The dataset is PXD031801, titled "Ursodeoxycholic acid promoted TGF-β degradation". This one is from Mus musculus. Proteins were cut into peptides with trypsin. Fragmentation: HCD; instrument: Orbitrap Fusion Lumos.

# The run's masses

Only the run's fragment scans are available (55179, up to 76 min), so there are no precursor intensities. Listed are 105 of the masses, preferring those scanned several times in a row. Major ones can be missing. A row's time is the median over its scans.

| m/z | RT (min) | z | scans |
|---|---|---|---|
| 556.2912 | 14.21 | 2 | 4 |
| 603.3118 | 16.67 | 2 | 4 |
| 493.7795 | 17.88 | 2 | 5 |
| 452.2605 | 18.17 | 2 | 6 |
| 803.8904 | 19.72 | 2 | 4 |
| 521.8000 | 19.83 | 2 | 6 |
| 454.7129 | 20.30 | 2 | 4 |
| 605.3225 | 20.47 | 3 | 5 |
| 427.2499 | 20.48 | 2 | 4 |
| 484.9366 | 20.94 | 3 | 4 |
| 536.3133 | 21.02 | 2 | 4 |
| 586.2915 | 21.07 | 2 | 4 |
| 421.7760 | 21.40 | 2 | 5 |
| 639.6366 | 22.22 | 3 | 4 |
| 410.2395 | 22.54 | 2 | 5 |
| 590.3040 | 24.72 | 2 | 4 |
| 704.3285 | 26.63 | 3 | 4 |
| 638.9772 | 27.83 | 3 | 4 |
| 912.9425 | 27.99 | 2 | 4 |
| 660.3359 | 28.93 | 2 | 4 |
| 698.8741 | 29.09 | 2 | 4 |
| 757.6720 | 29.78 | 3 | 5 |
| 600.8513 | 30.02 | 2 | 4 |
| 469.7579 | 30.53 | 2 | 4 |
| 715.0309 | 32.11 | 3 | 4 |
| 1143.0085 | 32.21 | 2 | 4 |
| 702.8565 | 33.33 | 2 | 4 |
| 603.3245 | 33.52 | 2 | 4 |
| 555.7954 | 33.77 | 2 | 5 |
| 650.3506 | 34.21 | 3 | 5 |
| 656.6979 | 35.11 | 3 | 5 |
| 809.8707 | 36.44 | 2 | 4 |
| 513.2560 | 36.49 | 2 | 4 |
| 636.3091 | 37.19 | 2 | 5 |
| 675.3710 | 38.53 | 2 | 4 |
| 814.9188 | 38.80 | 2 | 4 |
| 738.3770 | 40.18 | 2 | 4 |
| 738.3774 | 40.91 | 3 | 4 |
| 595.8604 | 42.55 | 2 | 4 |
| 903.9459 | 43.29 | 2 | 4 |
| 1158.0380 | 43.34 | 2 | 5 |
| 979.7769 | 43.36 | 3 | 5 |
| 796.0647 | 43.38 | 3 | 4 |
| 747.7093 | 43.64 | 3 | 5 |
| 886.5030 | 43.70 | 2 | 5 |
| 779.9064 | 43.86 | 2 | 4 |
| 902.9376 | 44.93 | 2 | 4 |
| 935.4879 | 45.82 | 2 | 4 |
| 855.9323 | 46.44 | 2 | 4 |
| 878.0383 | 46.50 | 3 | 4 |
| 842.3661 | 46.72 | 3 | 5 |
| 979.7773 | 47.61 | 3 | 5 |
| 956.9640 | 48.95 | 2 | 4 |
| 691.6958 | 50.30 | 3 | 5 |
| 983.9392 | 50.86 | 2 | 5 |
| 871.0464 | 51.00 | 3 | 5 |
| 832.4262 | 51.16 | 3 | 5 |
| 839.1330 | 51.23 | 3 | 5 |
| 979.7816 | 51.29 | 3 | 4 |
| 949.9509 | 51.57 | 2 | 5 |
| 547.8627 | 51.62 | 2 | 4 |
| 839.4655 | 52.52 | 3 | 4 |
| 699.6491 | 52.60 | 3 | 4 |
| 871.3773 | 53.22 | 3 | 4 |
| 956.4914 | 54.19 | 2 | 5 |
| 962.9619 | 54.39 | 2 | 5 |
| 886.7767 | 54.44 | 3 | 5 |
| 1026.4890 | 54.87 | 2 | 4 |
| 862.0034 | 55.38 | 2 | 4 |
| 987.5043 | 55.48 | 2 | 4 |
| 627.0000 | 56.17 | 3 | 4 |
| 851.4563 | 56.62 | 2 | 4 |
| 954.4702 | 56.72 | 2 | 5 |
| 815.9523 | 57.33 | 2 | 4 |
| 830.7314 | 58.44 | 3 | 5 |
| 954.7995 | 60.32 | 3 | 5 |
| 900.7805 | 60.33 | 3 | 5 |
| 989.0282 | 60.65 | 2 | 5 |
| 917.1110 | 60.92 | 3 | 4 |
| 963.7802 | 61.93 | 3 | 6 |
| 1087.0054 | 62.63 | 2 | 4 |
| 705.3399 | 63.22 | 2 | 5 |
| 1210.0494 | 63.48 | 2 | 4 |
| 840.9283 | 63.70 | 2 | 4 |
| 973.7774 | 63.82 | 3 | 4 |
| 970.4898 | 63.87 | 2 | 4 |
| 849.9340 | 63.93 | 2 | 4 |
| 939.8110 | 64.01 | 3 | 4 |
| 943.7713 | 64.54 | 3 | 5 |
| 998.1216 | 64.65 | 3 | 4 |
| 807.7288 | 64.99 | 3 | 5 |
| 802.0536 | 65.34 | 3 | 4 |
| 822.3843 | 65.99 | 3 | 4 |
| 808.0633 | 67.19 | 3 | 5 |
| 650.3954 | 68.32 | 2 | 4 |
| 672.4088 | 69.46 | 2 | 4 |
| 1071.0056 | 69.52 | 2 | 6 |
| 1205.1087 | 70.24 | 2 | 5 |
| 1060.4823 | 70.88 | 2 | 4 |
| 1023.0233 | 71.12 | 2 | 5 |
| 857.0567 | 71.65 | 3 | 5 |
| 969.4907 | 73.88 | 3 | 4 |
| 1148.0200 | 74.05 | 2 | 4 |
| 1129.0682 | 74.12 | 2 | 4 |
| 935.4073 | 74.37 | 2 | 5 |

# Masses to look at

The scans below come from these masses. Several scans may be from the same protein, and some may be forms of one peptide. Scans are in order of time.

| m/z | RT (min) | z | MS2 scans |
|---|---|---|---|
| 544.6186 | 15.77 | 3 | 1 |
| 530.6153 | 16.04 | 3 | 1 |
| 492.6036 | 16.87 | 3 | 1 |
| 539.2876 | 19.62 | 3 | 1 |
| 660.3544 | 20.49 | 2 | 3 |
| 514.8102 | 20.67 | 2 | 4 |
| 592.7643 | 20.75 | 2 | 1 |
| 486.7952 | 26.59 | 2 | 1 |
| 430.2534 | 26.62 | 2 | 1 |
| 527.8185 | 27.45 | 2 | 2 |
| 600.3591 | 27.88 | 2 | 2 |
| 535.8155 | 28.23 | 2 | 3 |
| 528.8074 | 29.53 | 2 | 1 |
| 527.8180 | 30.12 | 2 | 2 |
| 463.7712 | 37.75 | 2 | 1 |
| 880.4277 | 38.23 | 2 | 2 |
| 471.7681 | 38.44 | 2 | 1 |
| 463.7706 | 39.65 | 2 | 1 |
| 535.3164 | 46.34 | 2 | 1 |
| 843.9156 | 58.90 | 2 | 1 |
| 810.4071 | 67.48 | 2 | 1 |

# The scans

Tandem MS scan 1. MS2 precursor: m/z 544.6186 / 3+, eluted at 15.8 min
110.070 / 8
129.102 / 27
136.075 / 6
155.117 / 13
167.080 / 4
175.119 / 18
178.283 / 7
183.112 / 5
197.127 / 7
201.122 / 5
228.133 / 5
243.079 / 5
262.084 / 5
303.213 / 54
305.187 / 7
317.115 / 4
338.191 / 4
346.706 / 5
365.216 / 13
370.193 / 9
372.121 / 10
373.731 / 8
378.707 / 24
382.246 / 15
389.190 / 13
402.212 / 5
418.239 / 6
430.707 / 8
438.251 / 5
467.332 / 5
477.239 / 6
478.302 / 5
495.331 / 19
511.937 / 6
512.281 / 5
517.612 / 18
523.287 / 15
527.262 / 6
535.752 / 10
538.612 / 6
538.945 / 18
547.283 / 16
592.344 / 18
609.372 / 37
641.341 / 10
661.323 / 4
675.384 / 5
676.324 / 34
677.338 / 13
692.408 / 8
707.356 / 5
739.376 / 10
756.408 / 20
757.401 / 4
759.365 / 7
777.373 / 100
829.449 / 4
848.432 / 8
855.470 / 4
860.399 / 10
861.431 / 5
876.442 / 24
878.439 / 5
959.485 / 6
Likeliest peptide: (+26)-KGVAINM(ox)VTEEDKR
Chance of being right: 0.85
From: Eukaryotic initiation factor 4A-I (Eif4a1, P60843)
Assignments: 155.12 b1, 175.12 y1, 183.11 b4-17(2+), 201.12 int VT, 228.13 int IN, 262.08 int NM(ox), 303.21 y2, 305.19 b6(2+), 365.22 b4-17, 370.19 b7-17(2+), 378.71 b7(2+), 382.25 b4, 389.19 y6(2+), 418.24 y3, 467.33 a5, 478.30 b5-17, 495.33 b5, 523.29 parent-64(3+), 538.61 parent-18(3+), 538.95 parent-17(3+), 547.28 y4, 592.34 b6-17, 609.37 b6, 661.32 y11(2+), 676.32 y5, 692.41 b7-64, 739.38 y13(2+), 756.41 b7, 759.37 y6-18, 777.37 y6, 855.47 b8, 876.44 y7

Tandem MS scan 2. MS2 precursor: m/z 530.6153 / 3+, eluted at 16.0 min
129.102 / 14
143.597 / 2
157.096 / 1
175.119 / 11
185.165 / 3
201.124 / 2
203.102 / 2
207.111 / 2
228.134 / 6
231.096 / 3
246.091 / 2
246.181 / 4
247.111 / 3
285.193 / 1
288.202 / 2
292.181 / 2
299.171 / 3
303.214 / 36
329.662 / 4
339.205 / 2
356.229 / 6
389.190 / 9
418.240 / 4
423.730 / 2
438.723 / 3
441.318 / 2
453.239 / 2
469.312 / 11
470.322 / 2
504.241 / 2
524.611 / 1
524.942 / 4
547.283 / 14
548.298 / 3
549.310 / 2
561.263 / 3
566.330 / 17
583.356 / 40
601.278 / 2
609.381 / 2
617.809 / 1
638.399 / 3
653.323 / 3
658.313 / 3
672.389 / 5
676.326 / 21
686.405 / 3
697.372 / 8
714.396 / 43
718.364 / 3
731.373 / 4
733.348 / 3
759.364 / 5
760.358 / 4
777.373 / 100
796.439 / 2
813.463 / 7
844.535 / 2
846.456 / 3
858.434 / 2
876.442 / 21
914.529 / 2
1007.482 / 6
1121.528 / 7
Against scan 1, this peptide measures about 42.01 Da lighter. Shared peaks include scan 1's y1, y2, y3, y4, y5, y6, y6(2+) and y7. Shifted by that mass: that scan's b7 to 714.40, b8 to 813.46.
Likeliest peptide: KGVAINMVTEEDKR
Chance of being right: 0.99
From: Eukaryotic initiation factor 4A-I (Eif4a1, P60843)
Assignments: 129.10 int GV-28, 143.60 y2-17(2+), 157.10 int GV, 175.12 y1, 201.12 int VT, 203.10 int TE-28, 228.13 int IN, 231.10 int TE, 246.09 int NM, 285.19 b3, 292.18 b6(2+), 299.17 int AIN, 303.21 y2, 329.66 y5-18(2+), 339.21 b4-17, 356.23 b4, 389.19 y6(2+), 418.24 y3, 438.72 y7(2+), 441.32 a5, 469.31 b5, 504.24 y8(2+), 524.61 parent-18(3+), 524.94 parent-17(3+), 547.28 y4, 561.26 y9(2+), 566.33 b6-17, 583.36 b6, 617.81 y10(2+), 653.32 y11(2+), 658.31 y5-18, 676.33 y5, 686.41 a7, 697.37 b7-17, 714.40 b7, 731.37 y13(2+), 759.36 y6-18, 777.37 y6, 796.44 b8-17, 813.46 b8, 858.43 y7-18, 876.44 y7, 1007.48 y8, 1121.53 y9

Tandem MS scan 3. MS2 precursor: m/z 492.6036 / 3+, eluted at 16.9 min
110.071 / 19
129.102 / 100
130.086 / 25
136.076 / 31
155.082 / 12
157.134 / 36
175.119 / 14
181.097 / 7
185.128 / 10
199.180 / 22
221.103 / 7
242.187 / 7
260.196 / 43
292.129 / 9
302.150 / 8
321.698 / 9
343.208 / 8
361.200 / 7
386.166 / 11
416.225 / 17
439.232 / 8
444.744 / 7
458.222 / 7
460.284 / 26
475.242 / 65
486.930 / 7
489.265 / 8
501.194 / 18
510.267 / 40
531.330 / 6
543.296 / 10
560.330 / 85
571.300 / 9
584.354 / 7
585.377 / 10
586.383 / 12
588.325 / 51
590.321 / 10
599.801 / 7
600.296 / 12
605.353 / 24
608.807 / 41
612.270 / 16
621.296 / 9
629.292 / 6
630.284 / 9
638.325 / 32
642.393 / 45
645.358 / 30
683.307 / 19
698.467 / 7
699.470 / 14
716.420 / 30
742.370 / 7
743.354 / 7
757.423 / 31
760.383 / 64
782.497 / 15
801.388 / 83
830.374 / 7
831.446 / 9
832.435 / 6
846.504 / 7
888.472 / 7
Likeliest peptide: RFGNLKN(deam)GVNDIK
Chance of being right: 0.99
From: cAMP-dependent protein kinase catalytic subunit alpha (Prkaca, P05132)
Assignments: 129.10 y1-18, 130.09 y1-17, 242.19 y2-18, 260.20 y2, 361.20 b3, 386.17 int N(deam)GVN, 416.23 b7(2+), 475.24 b4, 486.93 parent-17(3+), 489.27 y4, 560.33 a5, 571.30 b5-17, 588.33 b5, 599.80 b11-18(2+), 600.30 b11-17(2+), 608.81 b11(2+), 645.36 y6, 716.42 b6, 742.37 y7-18, 743.35 y7-17, 760.38 y7, 831.45 b7, 888.47 b8

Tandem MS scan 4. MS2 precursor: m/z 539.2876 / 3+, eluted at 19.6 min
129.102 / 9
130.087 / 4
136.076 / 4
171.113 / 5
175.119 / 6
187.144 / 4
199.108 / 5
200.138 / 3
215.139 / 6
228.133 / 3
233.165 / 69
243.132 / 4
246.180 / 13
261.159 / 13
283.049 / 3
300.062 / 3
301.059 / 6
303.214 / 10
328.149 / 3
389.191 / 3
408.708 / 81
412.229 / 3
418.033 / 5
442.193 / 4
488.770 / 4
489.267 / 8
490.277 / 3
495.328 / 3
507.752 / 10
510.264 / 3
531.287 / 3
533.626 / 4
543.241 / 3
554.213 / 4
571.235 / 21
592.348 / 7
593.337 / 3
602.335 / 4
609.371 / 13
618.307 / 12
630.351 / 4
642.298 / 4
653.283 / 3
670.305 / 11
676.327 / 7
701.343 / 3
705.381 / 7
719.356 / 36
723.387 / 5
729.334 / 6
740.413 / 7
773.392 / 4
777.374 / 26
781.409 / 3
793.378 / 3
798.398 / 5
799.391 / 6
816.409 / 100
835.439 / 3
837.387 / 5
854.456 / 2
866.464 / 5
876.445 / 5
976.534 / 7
Likeliest peptide: none found

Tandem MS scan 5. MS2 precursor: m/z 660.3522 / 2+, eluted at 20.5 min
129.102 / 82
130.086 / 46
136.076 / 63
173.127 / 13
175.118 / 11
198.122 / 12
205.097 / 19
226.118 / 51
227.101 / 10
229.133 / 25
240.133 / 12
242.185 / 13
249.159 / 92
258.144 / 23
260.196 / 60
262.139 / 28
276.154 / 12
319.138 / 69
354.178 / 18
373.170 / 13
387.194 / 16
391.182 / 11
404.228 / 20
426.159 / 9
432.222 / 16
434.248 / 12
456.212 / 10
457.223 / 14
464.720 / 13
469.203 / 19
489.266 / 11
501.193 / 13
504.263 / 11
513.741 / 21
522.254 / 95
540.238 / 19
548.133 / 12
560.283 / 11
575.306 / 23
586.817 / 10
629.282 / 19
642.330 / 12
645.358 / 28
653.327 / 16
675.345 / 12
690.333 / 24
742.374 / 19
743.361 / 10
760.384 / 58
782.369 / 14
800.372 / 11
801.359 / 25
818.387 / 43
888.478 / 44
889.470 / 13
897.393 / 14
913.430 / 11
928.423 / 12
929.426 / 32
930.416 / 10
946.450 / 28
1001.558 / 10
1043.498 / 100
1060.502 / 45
Against scan 3, the neutral mass is about 156.10 Da lighter. Recurring here: scan 3's y2, y4, y6 and y7. Shifted by that mass: that scan's b3 to 205.10 (b2 here), b4 to 319.14 (b3 here), b5 to 432.22 (b4 here), b7 to 675.35 (b6 here).
Likeliest peptide: FGNLKN(deam)GVNDIK
Chance of being right: 0.99
From: cAMP-dependent protein kinase catalytic subunit alpha (Prkaca, P05132)
Assignments: 129.10 y1-18, 130.09 y1-17, 205.10 b2, 242.19 y2-18, 260.20 y2, 319.14 b3, 404.23 a4, 432.22 b4, 489.27 y4, 586.82 y11(2+), 645.36 y6, 675.35 b6, 742.37 y7-18, 743.36 y7-17, 760.38 y7, 888.48 y8, 1001.56 y9, 1060.50 b10

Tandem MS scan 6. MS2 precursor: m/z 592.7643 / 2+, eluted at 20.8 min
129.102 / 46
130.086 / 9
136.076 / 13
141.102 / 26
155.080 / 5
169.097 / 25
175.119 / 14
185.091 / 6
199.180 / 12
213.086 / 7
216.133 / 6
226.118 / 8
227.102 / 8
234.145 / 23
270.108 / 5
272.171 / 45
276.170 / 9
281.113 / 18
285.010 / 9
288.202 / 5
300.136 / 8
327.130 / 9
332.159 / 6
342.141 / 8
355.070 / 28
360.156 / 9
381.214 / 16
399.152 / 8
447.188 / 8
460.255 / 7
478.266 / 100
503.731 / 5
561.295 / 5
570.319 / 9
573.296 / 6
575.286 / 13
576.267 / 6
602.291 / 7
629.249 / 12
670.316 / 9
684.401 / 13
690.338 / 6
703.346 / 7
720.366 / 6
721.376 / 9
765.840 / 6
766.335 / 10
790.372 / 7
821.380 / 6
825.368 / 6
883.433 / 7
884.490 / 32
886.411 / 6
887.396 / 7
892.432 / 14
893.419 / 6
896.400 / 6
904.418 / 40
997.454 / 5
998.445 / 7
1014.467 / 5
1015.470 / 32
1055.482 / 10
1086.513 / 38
Likeliest peptide: FKGPGDTSNFD
Chance of being right: 0.80
From: cAMP-dependent protein kinase catalytic subunit alpha (Prkaca, P05132), if the peptide is right
Assignments: 276.17 b2, 281.11 y2, 602.29 b6, 703.35 b7, 790.37 b8, 886.41 b9-18, 887.40 b9-17, 904.42 b9

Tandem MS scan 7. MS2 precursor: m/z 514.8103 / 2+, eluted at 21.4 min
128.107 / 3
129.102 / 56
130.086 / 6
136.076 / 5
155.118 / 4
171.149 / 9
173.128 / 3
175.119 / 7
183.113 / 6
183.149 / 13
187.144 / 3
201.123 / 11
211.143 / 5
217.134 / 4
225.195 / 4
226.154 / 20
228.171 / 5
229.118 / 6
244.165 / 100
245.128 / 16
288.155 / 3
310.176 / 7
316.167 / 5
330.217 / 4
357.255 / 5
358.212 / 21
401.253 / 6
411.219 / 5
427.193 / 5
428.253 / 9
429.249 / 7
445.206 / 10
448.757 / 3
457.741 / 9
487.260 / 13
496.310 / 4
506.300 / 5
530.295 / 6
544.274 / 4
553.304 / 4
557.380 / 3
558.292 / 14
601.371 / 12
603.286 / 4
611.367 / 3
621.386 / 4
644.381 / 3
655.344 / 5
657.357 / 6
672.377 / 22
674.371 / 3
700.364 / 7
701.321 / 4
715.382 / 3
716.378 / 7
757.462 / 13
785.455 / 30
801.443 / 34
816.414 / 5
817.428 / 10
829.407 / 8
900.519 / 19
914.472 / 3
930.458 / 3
Likeliest peptide: KVEAPFIPK
Chance of being right: 0.99
From: cAMP-dependent protein kinase catalytic subunit alpha (Prkaca, P05132) (or a close relative)
Assignments: 129.10 y1-18, 130.09 y1-17, 201.12 int VE-28, 211.14 b2-17, 217.13 int PF-28, 226.15 y2-18, 228.17 b2, 229.12 int VE, 244.17 y2, 245.13 int PF, 316.17 int APF, 357.26 y3, 358.21 int PFI, 411.22 b4-17, 428.25 b4, 429.25 int APFI, 445.21 int EAPF, 506.30 parent-17(2+), 601.37 y5, 644.38 a6, 655.34 b6-17, 672.38 b6, 757.46 a7, 785.46 b7, 801.44 y7, 900.52 y8

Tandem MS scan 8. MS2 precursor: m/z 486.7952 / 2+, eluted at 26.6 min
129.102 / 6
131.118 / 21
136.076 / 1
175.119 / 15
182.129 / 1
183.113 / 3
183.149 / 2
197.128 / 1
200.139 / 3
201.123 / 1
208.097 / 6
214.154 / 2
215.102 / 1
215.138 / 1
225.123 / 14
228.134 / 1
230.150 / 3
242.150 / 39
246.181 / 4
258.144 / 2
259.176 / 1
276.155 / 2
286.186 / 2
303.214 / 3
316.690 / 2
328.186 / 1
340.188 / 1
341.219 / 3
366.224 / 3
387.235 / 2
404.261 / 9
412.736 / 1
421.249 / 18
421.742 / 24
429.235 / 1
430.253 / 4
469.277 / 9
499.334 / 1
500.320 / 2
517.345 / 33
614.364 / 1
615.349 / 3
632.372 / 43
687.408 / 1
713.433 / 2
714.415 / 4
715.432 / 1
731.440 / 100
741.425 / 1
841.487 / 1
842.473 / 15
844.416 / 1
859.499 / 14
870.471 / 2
Likeliest peptide: LQVDLTKR
Chance of being right: 0.99
From: cAMP-dependent protein kinase catalytic subunit alpha (Prkaca, P05132) (or a close relative)
Assignments: 175.12 y1, 197.13 int LT-18, 200.14 int QV-28, 214.15 a2, 215.10 int VD, 215.14 int LT, 225.12 b2-17, 228.13 int QV, 230.15 int TK, 242.15 b2, 259.18 y4(2+), 286.19 y2-17, 303.21 y2, 316.69 y5(2+), 328.19 int VDL, 341.22 b3, 366.22 y6(2+), 387.24 y3-17, 404.26 y3, 421.25 y7-18(2+), 421.74 y7-17(2+), 429.24 int VDLT, 430.25 y7(2+), 499.33 y4-18, 500.32 y4-17, 517.35 y4, 614.36 y5-18, 615.35 y5-17, 632.37 y5, 713.43 y6-18, 714.42 y6-17, 731.44 y6, 841.49 y7-18, 842.47 y7-17, 859.50 y7

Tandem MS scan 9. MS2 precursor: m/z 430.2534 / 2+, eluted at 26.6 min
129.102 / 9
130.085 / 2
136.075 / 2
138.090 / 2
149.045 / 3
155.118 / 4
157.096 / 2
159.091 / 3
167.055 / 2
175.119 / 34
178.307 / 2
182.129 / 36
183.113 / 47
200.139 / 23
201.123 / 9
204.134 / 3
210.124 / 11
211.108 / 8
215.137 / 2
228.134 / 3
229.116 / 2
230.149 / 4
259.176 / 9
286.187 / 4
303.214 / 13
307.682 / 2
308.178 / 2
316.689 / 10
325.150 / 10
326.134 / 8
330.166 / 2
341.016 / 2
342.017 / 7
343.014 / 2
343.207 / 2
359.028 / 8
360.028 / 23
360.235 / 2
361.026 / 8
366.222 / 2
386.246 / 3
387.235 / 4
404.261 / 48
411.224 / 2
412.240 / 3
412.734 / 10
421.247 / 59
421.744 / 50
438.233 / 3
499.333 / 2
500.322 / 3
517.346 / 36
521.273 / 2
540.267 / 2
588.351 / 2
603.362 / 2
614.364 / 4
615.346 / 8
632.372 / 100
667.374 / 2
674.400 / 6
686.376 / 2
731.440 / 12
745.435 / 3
Against scan 8, the neutral mass is about 113.08 Da lighter. Shared peaks include that scan's y2, y3, y4, y4(2+), y5, y5(2+), y6 and y6(2+). Shifted by that mass: that scan's b3 to 228.13 (b2 here).
Likeliest peptide: QVDLTKR
Chance of being right: 0.99
From: cAMP-dependent protein kinase catalytic subunit alpha (Prkaca, P05132) (or a close relative)
Assignments: 175.12 y1, 200.14 a2, 201.12 int DL-28, 210.12 b2-18, 211.11 b2-17, 215.14 int LT, 228.13 b2, 229.12 int DL, 230.15 int TK, 259.18 y4(2+), 286.19 y2-17, 303.21 y2, 307.68 y5-18(2+), 308.18 y5-17(2+), 316.69 y5(2+), 325.15 b3-18, 326.13 b3-17, 330.17 int DLT, 366.22 y6(2+), 387.24 y3-17, 404.26 y3, 421.25 parent-18(2+), 421.74 parent-17(2+), 438.23 b4-18, 499.33 y4-18, 500.32 y4-17, 517.35 y4, 540.27 b5-17, 614.36 y5-18, 615.35 y5-17, 632.37 y5, 667.37 b6-18, 731.44 y6

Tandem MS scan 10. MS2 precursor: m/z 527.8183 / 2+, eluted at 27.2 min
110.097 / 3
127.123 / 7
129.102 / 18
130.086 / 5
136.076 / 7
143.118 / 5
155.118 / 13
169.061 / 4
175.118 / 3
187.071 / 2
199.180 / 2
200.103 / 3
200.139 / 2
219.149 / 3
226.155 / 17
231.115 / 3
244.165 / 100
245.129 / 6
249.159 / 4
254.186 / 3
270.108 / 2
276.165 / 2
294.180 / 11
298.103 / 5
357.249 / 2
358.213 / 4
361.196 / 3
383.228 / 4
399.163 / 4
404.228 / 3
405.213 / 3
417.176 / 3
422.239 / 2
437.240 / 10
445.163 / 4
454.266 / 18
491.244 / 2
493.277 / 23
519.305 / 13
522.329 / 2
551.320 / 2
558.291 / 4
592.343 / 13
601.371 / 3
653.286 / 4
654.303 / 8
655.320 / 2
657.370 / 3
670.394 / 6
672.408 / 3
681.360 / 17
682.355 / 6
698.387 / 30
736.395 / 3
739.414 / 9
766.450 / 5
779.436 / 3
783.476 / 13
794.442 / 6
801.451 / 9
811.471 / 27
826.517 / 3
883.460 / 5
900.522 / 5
Compared with scan 7, this peptide measures about 26.02 Da heavier. Shared peaks include scan 7's y2, y3, y5, y7 and y8. Shifted by that mass: that scan's b2 to 254.19, b4 to 454.27, b6 to 698.39, b7 to 811.47.
Likeliest peptide: (+26)-KVEAPFIPK
Chance of being right: 0.90
From: cAMP-dependent protein kinase catalytic subunit alpha (Prkaca, P05132) (or a close relative)
Assignments: 127.12 a1, 129.10 y1-18, 130.09 y1-17, 155.12 b1, 226.16 y2-18, 244.17 y2, 245.13 int PF, 254.19 b2, 276.17 b5(2+), 357.25 y3, 358.21 int PFI, 383.23 b3, 437.24 b4-17, 454.27 b4, 519.31 parent-17(2+), 551.32 b5, 601.37 y5, 670.39 a6, 672.41 y6, 681.36 b6-17, 698.39 b6, 783.48 a7, 794.44 b7-17, 801.45 y7, 811.47 b7, 900.52 y8

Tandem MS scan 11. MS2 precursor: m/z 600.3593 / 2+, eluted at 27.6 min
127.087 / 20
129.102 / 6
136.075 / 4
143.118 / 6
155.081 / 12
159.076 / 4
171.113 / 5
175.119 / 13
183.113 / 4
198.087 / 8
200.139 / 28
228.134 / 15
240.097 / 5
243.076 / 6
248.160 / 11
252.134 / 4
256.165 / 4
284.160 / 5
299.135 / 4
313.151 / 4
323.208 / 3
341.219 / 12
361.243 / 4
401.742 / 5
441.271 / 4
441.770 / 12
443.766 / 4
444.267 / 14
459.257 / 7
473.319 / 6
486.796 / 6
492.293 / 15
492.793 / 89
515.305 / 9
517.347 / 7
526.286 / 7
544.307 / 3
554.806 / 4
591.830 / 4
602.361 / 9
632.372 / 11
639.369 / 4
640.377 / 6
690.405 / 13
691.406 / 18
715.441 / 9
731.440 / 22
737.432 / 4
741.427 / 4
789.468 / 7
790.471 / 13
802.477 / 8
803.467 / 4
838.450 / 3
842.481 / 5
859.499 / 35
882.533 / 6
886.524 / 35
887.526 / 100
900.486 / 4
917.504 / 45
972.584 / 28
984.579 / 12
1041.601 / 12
Compared with scan 8, the neutral mass is about 227.13 Da heavier. Shared peaks include scan 8's y1, y4, y5, y6 and y7.
Likeliest peptide: NLLQVDLTKR
Chance of being right: 0.99
From: cAMP-dependent protein kinase catalytic subunit alpha (Prkaca, P05132) (or a close relative)
Assignments: 175.12 y1, 200.14 a2, 228.13 b2, 323.21 b3-18, 341.22 b3, 486.80 y8(2+), 517.35 y4, 632.37 y5, 731.44 y6, 842.48 y7-17, 859.50 y7, 972.58 y8

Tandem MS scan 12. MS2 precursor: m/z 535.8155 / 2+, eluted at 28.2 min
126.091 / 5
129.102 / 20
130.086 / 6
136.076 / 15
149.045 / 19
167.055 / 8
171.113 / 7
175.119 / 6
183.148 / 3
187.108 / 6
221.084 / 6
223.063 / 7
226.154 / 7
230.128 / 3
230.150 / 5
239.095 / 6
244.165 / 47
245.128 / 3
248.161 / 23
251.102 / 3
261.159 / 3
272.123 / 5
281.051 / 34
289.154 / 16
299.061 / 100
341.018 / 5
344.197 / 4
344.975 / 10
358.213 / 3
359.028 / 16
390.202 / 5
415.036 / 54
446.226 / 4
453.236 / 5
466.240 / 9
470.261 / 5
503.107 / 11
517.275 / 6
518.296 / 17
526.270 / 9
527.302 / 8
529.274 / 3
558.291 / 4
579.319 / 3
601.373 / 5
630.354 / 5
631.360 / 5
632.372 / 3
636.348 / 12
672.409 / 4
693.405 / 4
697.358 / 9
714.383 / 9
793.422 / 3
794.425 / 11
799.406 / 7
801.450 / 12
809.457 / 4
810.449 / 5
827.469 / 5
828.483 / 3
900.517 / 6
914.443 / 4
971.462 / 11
Compared with scan 7, the neutral mass is about 42.01 Da heavier. Recurring here: that scan's y2, y5, y7 and y8. Moved by the same mass: that scan's b4 to 470.26, b6 to 714.38, b7 to 827.47.
Likeliest peptide: (ac)-KVEAPFIPK
Chance of being right: 0.90
From: cAMP-dependent protein kinase catalytic subunit alpha (Prkaca, P05132) (or a close relative)
Assignments: 129.10 y1-18, 130.09 y1-17, 171.11 b1, 226.15 y2-18, 244.17 y2, 358.21 int PFI, 453.24 b4-17, 470.26 b4, 527.30 parent-17(2+), 601.37 y5, 672.41 y6, 697.36 b6-17, 714.38 b6, 801.45 y7, 809.46 b7-18, 810.45 b7-17, 827.47 b7, 900.52 y8

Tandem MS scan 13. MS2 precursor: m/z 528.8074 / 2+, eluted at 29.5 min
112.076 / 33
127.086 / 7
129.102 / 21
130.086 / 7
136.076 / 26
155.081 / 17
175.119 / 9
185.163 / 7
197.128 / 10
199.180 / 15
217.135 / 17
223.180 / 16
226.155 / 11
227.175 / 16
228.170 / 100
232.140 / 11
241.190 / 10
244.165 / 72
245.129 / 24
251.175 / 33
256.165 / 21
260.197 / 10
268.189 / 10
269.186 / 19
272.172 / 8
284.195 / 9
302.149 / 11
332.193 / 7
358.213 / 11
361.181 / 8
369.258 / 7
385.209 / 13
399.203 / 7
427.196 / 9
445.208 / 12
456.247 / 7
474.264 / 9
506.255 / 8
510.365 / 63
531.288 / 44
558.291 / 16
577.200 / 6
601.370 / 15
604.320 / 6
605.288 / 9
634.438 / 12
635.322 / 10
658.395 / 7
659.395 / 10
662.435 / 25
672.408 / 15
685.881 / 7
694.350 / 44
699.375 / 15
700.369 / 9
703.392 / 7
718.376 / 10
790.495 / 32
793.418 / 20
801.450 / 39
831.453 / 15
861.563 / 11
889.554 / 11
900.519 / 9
Relative to scan 7, the neutral mass is about 27.99 Da heavier. Recurring here: scan 7's y2, y5, y7 and y8. Shifted by that mass: that scan's b2 to 256.17, b4 to 456.25, b6 to 700.37.
Likeliest peptide: K(fo)VEAPFIPK
Chance of being right: 0.85
Runners-up: (fo)-KVEAPFIPK (confidence 0.05)
Same sequence; the site is what is uncertain.
From: cAMP-dependent protein kinase catalytic subunit alpha (Prkaca, P05132) (or a close relative)
Assignments, assuming the first: 129.10 a1, 130.09 y1-17, 226.16 y2-18, 228.17 a2, 244.17 y2, 256.17 b2, 358.21 int PFI, 385.21 b3, 445.21 int EAPF, 456.25 b4, 601.37 y5, 672.41 y6, 700.37 b6, 801.45 y7, 900.52 y8

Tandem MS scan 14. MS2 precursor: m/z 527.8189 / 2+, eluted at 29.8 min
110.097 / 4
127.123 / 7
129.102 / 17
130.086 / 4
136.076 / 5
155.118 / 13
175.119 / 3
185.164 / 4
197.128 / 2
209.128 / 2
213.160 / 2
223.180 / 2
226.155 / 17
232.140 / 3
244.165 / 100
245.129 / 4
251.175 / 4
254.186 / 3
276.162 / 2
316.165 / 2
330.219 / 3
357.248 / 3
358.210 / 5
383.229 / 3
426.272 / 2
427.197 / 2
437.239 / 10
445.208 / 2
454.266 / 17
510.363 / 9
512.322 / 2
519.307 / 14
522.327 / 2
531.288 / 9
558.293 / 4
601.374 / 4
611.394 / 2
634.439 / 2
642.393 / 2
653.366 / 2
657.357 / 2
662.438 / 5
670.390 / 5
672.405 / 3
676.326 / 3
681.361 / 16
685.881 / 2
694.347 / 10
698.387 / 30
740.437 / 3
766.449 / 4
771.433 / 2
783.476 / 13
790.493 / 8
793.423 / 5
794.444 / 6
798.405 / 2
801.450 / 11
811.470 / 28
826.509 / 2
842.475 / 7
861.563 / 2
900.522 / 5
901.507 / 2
Same precursor as scan 10, but 3 min later. Recurring here: that scan's b6, b7, y2, y3, y5, y6, y7 and y8.
Likeliest peptide: (+26)-KVEAPFIPK
Chance of being right: 0.90
From: cAMP-dependent protein kinase catalytic subunit alpha (Prkaca, P05132) (or a close relative)
Assignments: 127.12 a1, 129.10 y1-18, 130.09 y1-17, 155.12 b1, 226.16 y2-18, 244.17 y2, 245.13 int PF, 254.19 b2, 276.16 b5(2+), 316.17 int APF, 357.25 y3, 358.21 int PFI, 383.23 b3, 426.27 a4, 437.24 b4-17, 445.21 int EAPF, 454.27 b4, 519.31 parent-17(2+), 601.37 y5, 670.39 a6, 672.41 y6, 681.36 b6-17, 698.39 b6, 783.48 a7, 794.44 b7-17, 801.45 y7, 811.47 b7, 900.52 y8

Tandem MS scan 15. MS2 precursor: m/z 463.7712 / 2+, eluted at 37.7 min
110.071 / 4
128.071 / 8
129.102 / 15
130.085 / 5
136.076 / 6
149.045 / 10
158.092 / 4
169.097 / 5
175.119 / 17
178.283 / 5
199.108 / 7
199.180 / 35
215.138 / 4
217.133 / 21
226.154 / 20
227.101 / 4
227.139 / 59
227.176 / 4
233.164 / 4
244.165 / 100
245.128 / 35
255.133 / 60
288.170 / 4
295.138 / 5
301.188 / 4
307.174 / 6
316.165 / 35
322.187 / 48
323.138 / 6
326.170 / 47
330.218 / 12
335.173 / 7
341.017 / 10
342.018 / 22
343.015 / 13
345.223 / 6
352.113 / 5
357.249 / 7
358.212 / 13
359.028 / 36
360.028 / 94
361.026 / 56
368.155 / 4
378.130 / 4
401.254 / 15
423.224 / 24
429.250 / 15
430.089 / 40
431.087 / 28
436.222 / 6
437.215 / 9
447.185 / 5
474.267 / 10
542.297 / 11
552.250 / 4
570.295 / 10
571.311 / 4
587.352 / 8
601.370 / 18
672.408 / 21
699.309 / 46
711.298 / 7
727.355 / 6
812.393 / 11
Against scan 10, the neutral mass is about 128.09 Da lighter. Recurring here: that scan's y2, y3, y5 and y6. Shifted by that mass: scan 10's b3 to 255.13 (b2 here), b4 to 326.17 (b3 here), b5 to 423.22 (b4 here), b6 to 570.30 (b5 here).
Likeliest peptide: (+26)-VEAPFIPK
Chance of being right: 0.90
From: cAMP-dependent protein kinase catalytic subunit alpha (Prkaca, P05132) (or a close relative)
Assignments: 129.10 y1-18, 130.09 y1-17, 226.15 y2-18, 227.14 a2, 244.17 y2, 255.13 b2, 301.19 y5(2+), 316.17 int APF, 326.17 b3, 357.25 y3, 358.21 int PFI, 423.22 b4, 429.25 int APFI, 542.30 a5, 570.30 b5, 601.37 y5, 672.41 y6

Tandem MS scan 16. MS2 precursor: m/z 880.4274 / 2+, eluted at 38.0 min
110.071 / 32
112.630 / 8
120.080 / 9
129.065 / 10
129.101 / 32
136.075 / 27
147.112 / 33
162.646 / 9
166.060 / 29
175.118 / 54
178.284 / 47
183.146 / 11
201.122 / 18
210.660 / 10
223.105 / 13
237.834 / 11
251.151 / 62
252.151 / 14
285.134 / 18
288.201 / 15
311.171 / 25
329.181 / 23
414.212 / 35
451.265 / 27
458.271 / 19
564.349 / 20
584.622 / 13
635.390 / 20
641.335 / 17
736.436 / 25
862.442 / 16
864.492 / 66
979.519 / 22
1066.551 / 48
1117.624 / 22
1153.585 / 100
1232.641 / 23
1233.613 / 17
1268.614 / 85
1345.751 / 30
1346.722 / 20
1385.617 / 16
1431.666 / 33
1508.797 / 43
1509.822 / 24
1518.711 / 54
Likeliest peptide: GAISYDSSDQTALYIR
Chance of being right: 0.99
Assignments: 129.07 b2, 136.08 immonium Y, 175.12 y1, 201.12 int IS, 288.20 y2, 311.17 b4-18, 329.18 b4, 451.27 y3, 564.35 y4, 635.39 y5, 736.44 y6, 864.49 y7, 979.52 y8, 1066.55 y9, 1153.59 y10, 1268.61 y11, 1431.67 y12, 1518.71 y13

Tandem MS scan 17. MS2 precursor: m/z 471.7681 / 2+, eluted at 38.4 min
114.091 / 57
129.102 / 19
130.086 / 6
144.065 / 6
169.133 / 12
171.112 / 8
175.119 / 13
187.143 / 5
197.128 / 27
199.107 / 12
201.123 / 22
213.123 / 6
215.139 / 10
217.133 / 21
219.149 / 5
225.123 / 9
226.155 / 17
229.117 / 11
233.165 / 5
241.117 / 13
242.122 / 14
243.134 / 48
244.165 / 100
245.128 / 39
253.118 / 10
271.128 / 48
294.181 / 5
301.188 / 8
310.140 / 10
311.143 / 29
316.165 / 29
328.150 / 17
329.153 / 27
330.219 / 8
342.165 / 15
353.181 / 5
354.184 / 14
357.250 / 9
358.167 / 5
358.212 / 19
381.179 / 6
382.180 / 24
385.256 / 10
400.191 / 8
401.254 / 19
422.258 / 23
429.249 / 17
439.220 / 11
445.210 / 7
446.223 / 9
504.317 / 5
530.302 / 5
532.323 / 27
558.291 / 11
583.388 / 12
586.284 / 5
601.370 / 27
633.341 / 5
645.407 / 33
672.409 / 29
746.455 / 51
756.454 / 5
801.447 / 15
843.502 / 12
Compared with scan 12, this peptide measures about 128.09 Da lighter. The peaks in common include scan 12's y2, y5, y6 and y7. Shifted by that mass: that scan's b4 to 342.17 (b3 here), b6 to 586.28 (b5 here).
Likeliest peptide: (ac)-VEAPFIPK
Chance of being right: 0.85
From: cAMP-dependent protein kinase catalytic subunit alpha (Prkaca, P05132) (or a close relative)
Assignments: 114.09 a1, 129.10 y1-18, 130.09 y1-17, 226.16 y2-18, 243.13 a2, 244.17 y2, 253.12 b2-18, 271.13 b2, 301.19 y5(2+), 316.17 int APF, 342.17 b3, 357.25 y3, 358.21 int PFI, 429.25 int APFI, 439.22 b4, 445.21 int EAPF, 504.32 y4, 558.29 a5, 586.28 b5, 601.37 y5, 672.41 y6, 801.45 y7

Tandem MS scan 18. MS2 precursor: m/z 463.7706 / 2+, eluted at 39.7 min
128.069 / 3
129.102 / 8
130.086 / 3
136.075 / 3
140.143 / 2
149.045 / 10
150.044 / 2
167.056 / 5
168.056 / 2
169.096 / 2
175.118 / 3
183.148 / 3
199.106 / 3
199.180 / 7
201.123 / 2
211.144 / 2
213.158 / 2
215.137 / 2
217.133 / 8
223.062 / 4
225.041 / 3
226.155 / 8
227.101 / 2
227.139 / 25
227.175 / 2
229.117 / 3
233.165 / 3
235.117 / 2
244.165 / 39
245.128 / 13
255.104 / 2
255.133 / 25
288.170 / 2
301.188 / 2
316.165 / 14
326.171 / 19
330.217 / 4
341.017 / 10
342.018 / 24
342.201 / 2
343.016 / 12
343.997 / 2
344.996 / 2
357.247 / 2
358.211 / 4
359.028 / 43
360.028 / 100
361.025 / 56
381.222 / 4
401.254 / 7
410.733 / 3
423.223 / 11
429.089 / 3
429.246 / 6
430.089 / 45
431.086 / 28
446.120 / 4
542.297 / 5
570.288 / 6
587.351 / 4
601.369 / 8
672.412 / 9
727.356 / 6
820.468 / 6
The same precursor as scan 15, but 2 min later. Shared peaks include scan 15's b3, b4, b5, y2, y3, y5, y5(2+) and y6.
Likeliest peptide: (+26)-VEAPFIPK
Chance of being right: 0.90
From: cAMP-dependent protein kinase catalytic subunit alpha (Prkaca, P05132) (or a close relative)
Assignments: 129.10 y1-18, 130.09 y1-17, 226.16 y2-18, 227.14 a2, 244.17 y2, 255.13 b2, 301.19 y5(2+), 316.17 int APF, 326.17 b3, 357.25 y3, 358.21 int PFI, 423.22 b4, 429.25 int APFI, 542.30 a5, 570.29 b5, 601.37 y5, 672.41 y6

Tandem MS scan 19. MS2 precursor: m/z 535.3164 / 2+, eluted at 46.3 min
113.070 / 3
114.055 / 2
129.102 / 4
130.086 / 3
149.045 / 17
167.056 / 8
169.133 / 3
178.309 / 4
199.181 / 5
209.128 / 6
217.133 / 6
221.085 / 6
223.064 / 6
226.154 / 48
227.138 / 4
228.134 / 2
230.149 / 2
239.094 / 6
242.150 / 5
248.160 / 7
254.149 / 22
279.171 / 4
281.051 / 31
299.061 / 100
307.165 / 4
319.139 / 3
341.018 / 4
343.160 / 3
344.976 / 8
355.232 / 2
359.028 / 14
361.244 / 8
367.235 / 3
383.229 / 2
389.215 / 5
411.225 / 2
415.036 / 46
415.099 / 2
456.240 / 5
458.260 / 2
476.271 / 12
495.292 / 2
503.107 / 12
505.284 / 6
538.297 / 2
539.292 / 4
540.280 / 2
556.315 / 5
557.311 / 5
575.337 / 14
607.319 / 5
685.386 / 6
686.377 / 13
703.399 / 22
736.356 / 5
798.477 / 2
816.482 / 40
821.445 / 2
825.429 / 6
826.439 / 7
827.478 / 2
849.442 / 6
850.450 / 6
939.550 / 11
Likeliest peptide: (+26)-NLLQVDLTK
Chance of being right: 0.90
From: cAMP-dependent protein kinase catalytic subunit alpha (Prkaca, P05132) (or a close relative)
Assignments: 113.07 a1, 129.10 y1-18, 130.09 y1-17, 226.15 a2, 230.15 y2-18, 248.16 y2, 254.15 b2, 279.17 y5-18(2+), 343.16 int QVD, 355.23 int LLQ, 361.24 y3, 367.24 b3, 458.26 y4-18, 476.27 y4, 495.29 b4, 575.34 y5, 685.39 y6-18, 686.38 y6-17, 703.40 y6, 798.48 y7-18, 816.48 y7

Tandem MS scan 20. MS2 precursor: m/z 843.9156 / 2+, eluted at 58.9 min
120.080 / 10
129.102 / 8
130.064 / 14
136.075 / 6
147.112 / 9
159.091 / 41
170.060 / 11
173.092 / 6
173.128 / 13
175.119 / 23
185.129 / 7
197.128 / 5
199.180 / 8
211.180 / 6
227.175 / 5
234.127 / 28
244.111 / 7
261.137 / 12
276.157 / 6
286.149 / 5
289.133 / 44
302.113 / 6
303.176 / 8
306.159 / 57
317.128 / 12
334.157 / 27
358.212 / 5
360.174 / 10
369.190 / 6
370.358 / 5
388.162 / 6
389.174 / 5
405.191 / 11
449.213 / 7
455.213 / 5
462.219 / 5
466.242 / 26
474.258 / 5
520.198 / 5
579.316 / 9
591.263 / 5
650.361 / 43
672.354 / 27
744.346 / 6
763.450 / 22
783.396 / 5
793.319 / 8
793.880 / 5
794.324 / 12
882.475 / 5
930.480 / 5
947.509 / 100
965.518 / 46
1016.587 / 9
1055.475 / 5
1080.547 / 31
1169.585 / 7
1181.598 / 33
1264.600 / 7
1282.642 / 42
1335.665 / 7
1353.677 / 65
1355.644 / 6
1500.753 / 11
Likeliest peptide: WFATTDW(ox)IAIYQR
Chance of being right: 0.90
From: cAMP-dependent protein kinase catalytic subunit alpha (Prkaca, P05132) (or a close relative)
Assignments: 120.08 immonium F, 136.08 immonium Y, 159.09 immonium W, 173.09 int AT, 175.12 y1, 185.13 int IA, 286.15 y2-17, 303.18 y2, 306.16 a2, 334.16 b2, 405.19 b3, 449.21 y3-17, 466.24 y3, 579.32 y4, 650.36 y5, 763.45 y6, 965.52 y7, 1080.55 y8, 1181.60 y9, 1282.64 y10, 1335.67 y11-18, 1353.68 y11, 1500.75 y12

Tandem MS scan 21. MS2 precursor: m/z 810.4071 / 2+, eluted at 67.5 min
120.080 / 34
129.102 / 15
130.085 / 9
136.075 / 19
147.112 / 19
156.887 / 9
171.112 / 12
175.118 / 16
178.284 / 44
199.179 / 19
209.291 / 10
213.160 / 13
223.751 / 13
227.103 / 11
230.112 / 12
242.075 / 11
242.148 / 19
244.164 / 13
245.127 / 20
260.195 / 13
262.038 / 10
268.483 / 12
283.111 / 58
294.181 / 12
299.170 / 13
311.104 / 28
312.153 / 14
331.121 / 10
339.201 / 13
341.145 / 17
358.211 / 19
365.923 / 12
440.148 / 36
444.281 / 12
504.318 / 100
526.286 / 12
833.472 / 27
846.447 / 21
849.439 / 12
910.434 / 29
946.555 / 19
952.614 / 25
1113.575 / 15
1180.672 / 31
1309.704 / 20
Likeliest peptide: M(ox)YESFIESLPFLK
Chance of being right: 0.99
From: cAMP-dependent protein kinase type II-beta regulatory subunit (Prkar2b, P31324)
Assignments: 120.08 immonium F, 129.10 y1-18, 130.09 y1-17, 136.08 immonium Y, 147.11 y1, 245.13 int PF, 260.20 y2, 283.11 a2, 311.10 b2, 358.21 int LPF, 440.15 b3, 504.32 y4, 833.47 y7, 946.56 y8, 1309.70 y11

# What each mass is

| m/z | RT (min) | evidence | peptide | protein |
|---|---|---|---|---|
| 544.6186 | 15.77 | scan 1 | (+26)-KGVAINM(ox)VTEEDKR | Eif4a1 |
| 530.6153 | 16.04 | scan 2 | KGVAINMVTEEDKR | Eif4a1 |
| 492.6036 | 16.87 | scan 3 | RFGNLKN(deam)GVNDIK | Prkaca |
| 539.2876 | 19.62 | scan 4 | no label | - |
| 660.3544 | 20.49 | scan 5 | FGNLKN(deam)GVNDIK | Prkaca |
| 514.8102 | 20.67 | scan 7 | KVEAPFIPK | Prkaca (or a close relative) |
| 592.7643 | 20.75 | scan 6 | FKGPGDTSNFD (uncertain) | Prkaca, if the peptide is right |
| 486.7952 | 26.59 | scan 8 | LQVDLTKR | Prkaca (or a close relative) |
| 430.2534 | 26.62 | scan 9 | QVDLTKR | Prkaca (or a close relative) |
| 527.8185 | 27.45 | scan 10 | (+26)-KVEAPFIPK | Prkaca (or a close relative) |
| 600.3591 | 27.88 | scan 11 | NLLQVDLTKR | Prkaca (or a close relative) |
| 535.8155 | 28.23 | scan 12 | (ac)-KVEAPFIPK | Prkaca (or a close relative) |
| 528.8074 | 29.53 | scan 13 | K(fo)VEAPFIPK (site uncertain) | Prkaca (or a close relative) |
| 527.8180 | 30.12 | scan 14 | (+26)-KVEAPFIPK | Prkaca (or a close relative) |
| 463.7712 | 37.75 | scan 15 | (+26)-VEAPFIPK | Prkaca (or a close relative) |
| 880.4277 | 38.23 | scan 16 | GAISYDSSDQTALYIR | - |
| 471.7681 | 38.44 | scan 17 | (ac)-VEAPFIPK | Prkaca (or a close relative) |
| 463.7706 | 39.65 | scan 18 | (+26)-VEAPFIPK | Prkaca (or a close relative) |
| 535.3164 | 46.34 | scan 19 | (+26)-NLLQVDLTK | Prkaca (or a close relative) |
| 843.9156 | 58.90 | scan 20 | WFATTDW(ox)IAIYQR | Prkaca (or a close relative) |
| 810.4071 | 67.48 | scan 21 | M(ox)YESFIESLPFLK | Prkar2b |

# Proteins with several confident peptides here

- Scans 3, 5, 7, 8, 9, 10, 11, 12, 13, 14, 15, 17, 18, 19 and 20: 9 peptides of cAMP-dependent protein kinase catalytic subunit alpha (Prkaca, P05132). These scans cover residues 272-293 and 297-318 of its 351 residues. 7 of the peptides could also come from a close relative. Scan 6 may belong here too.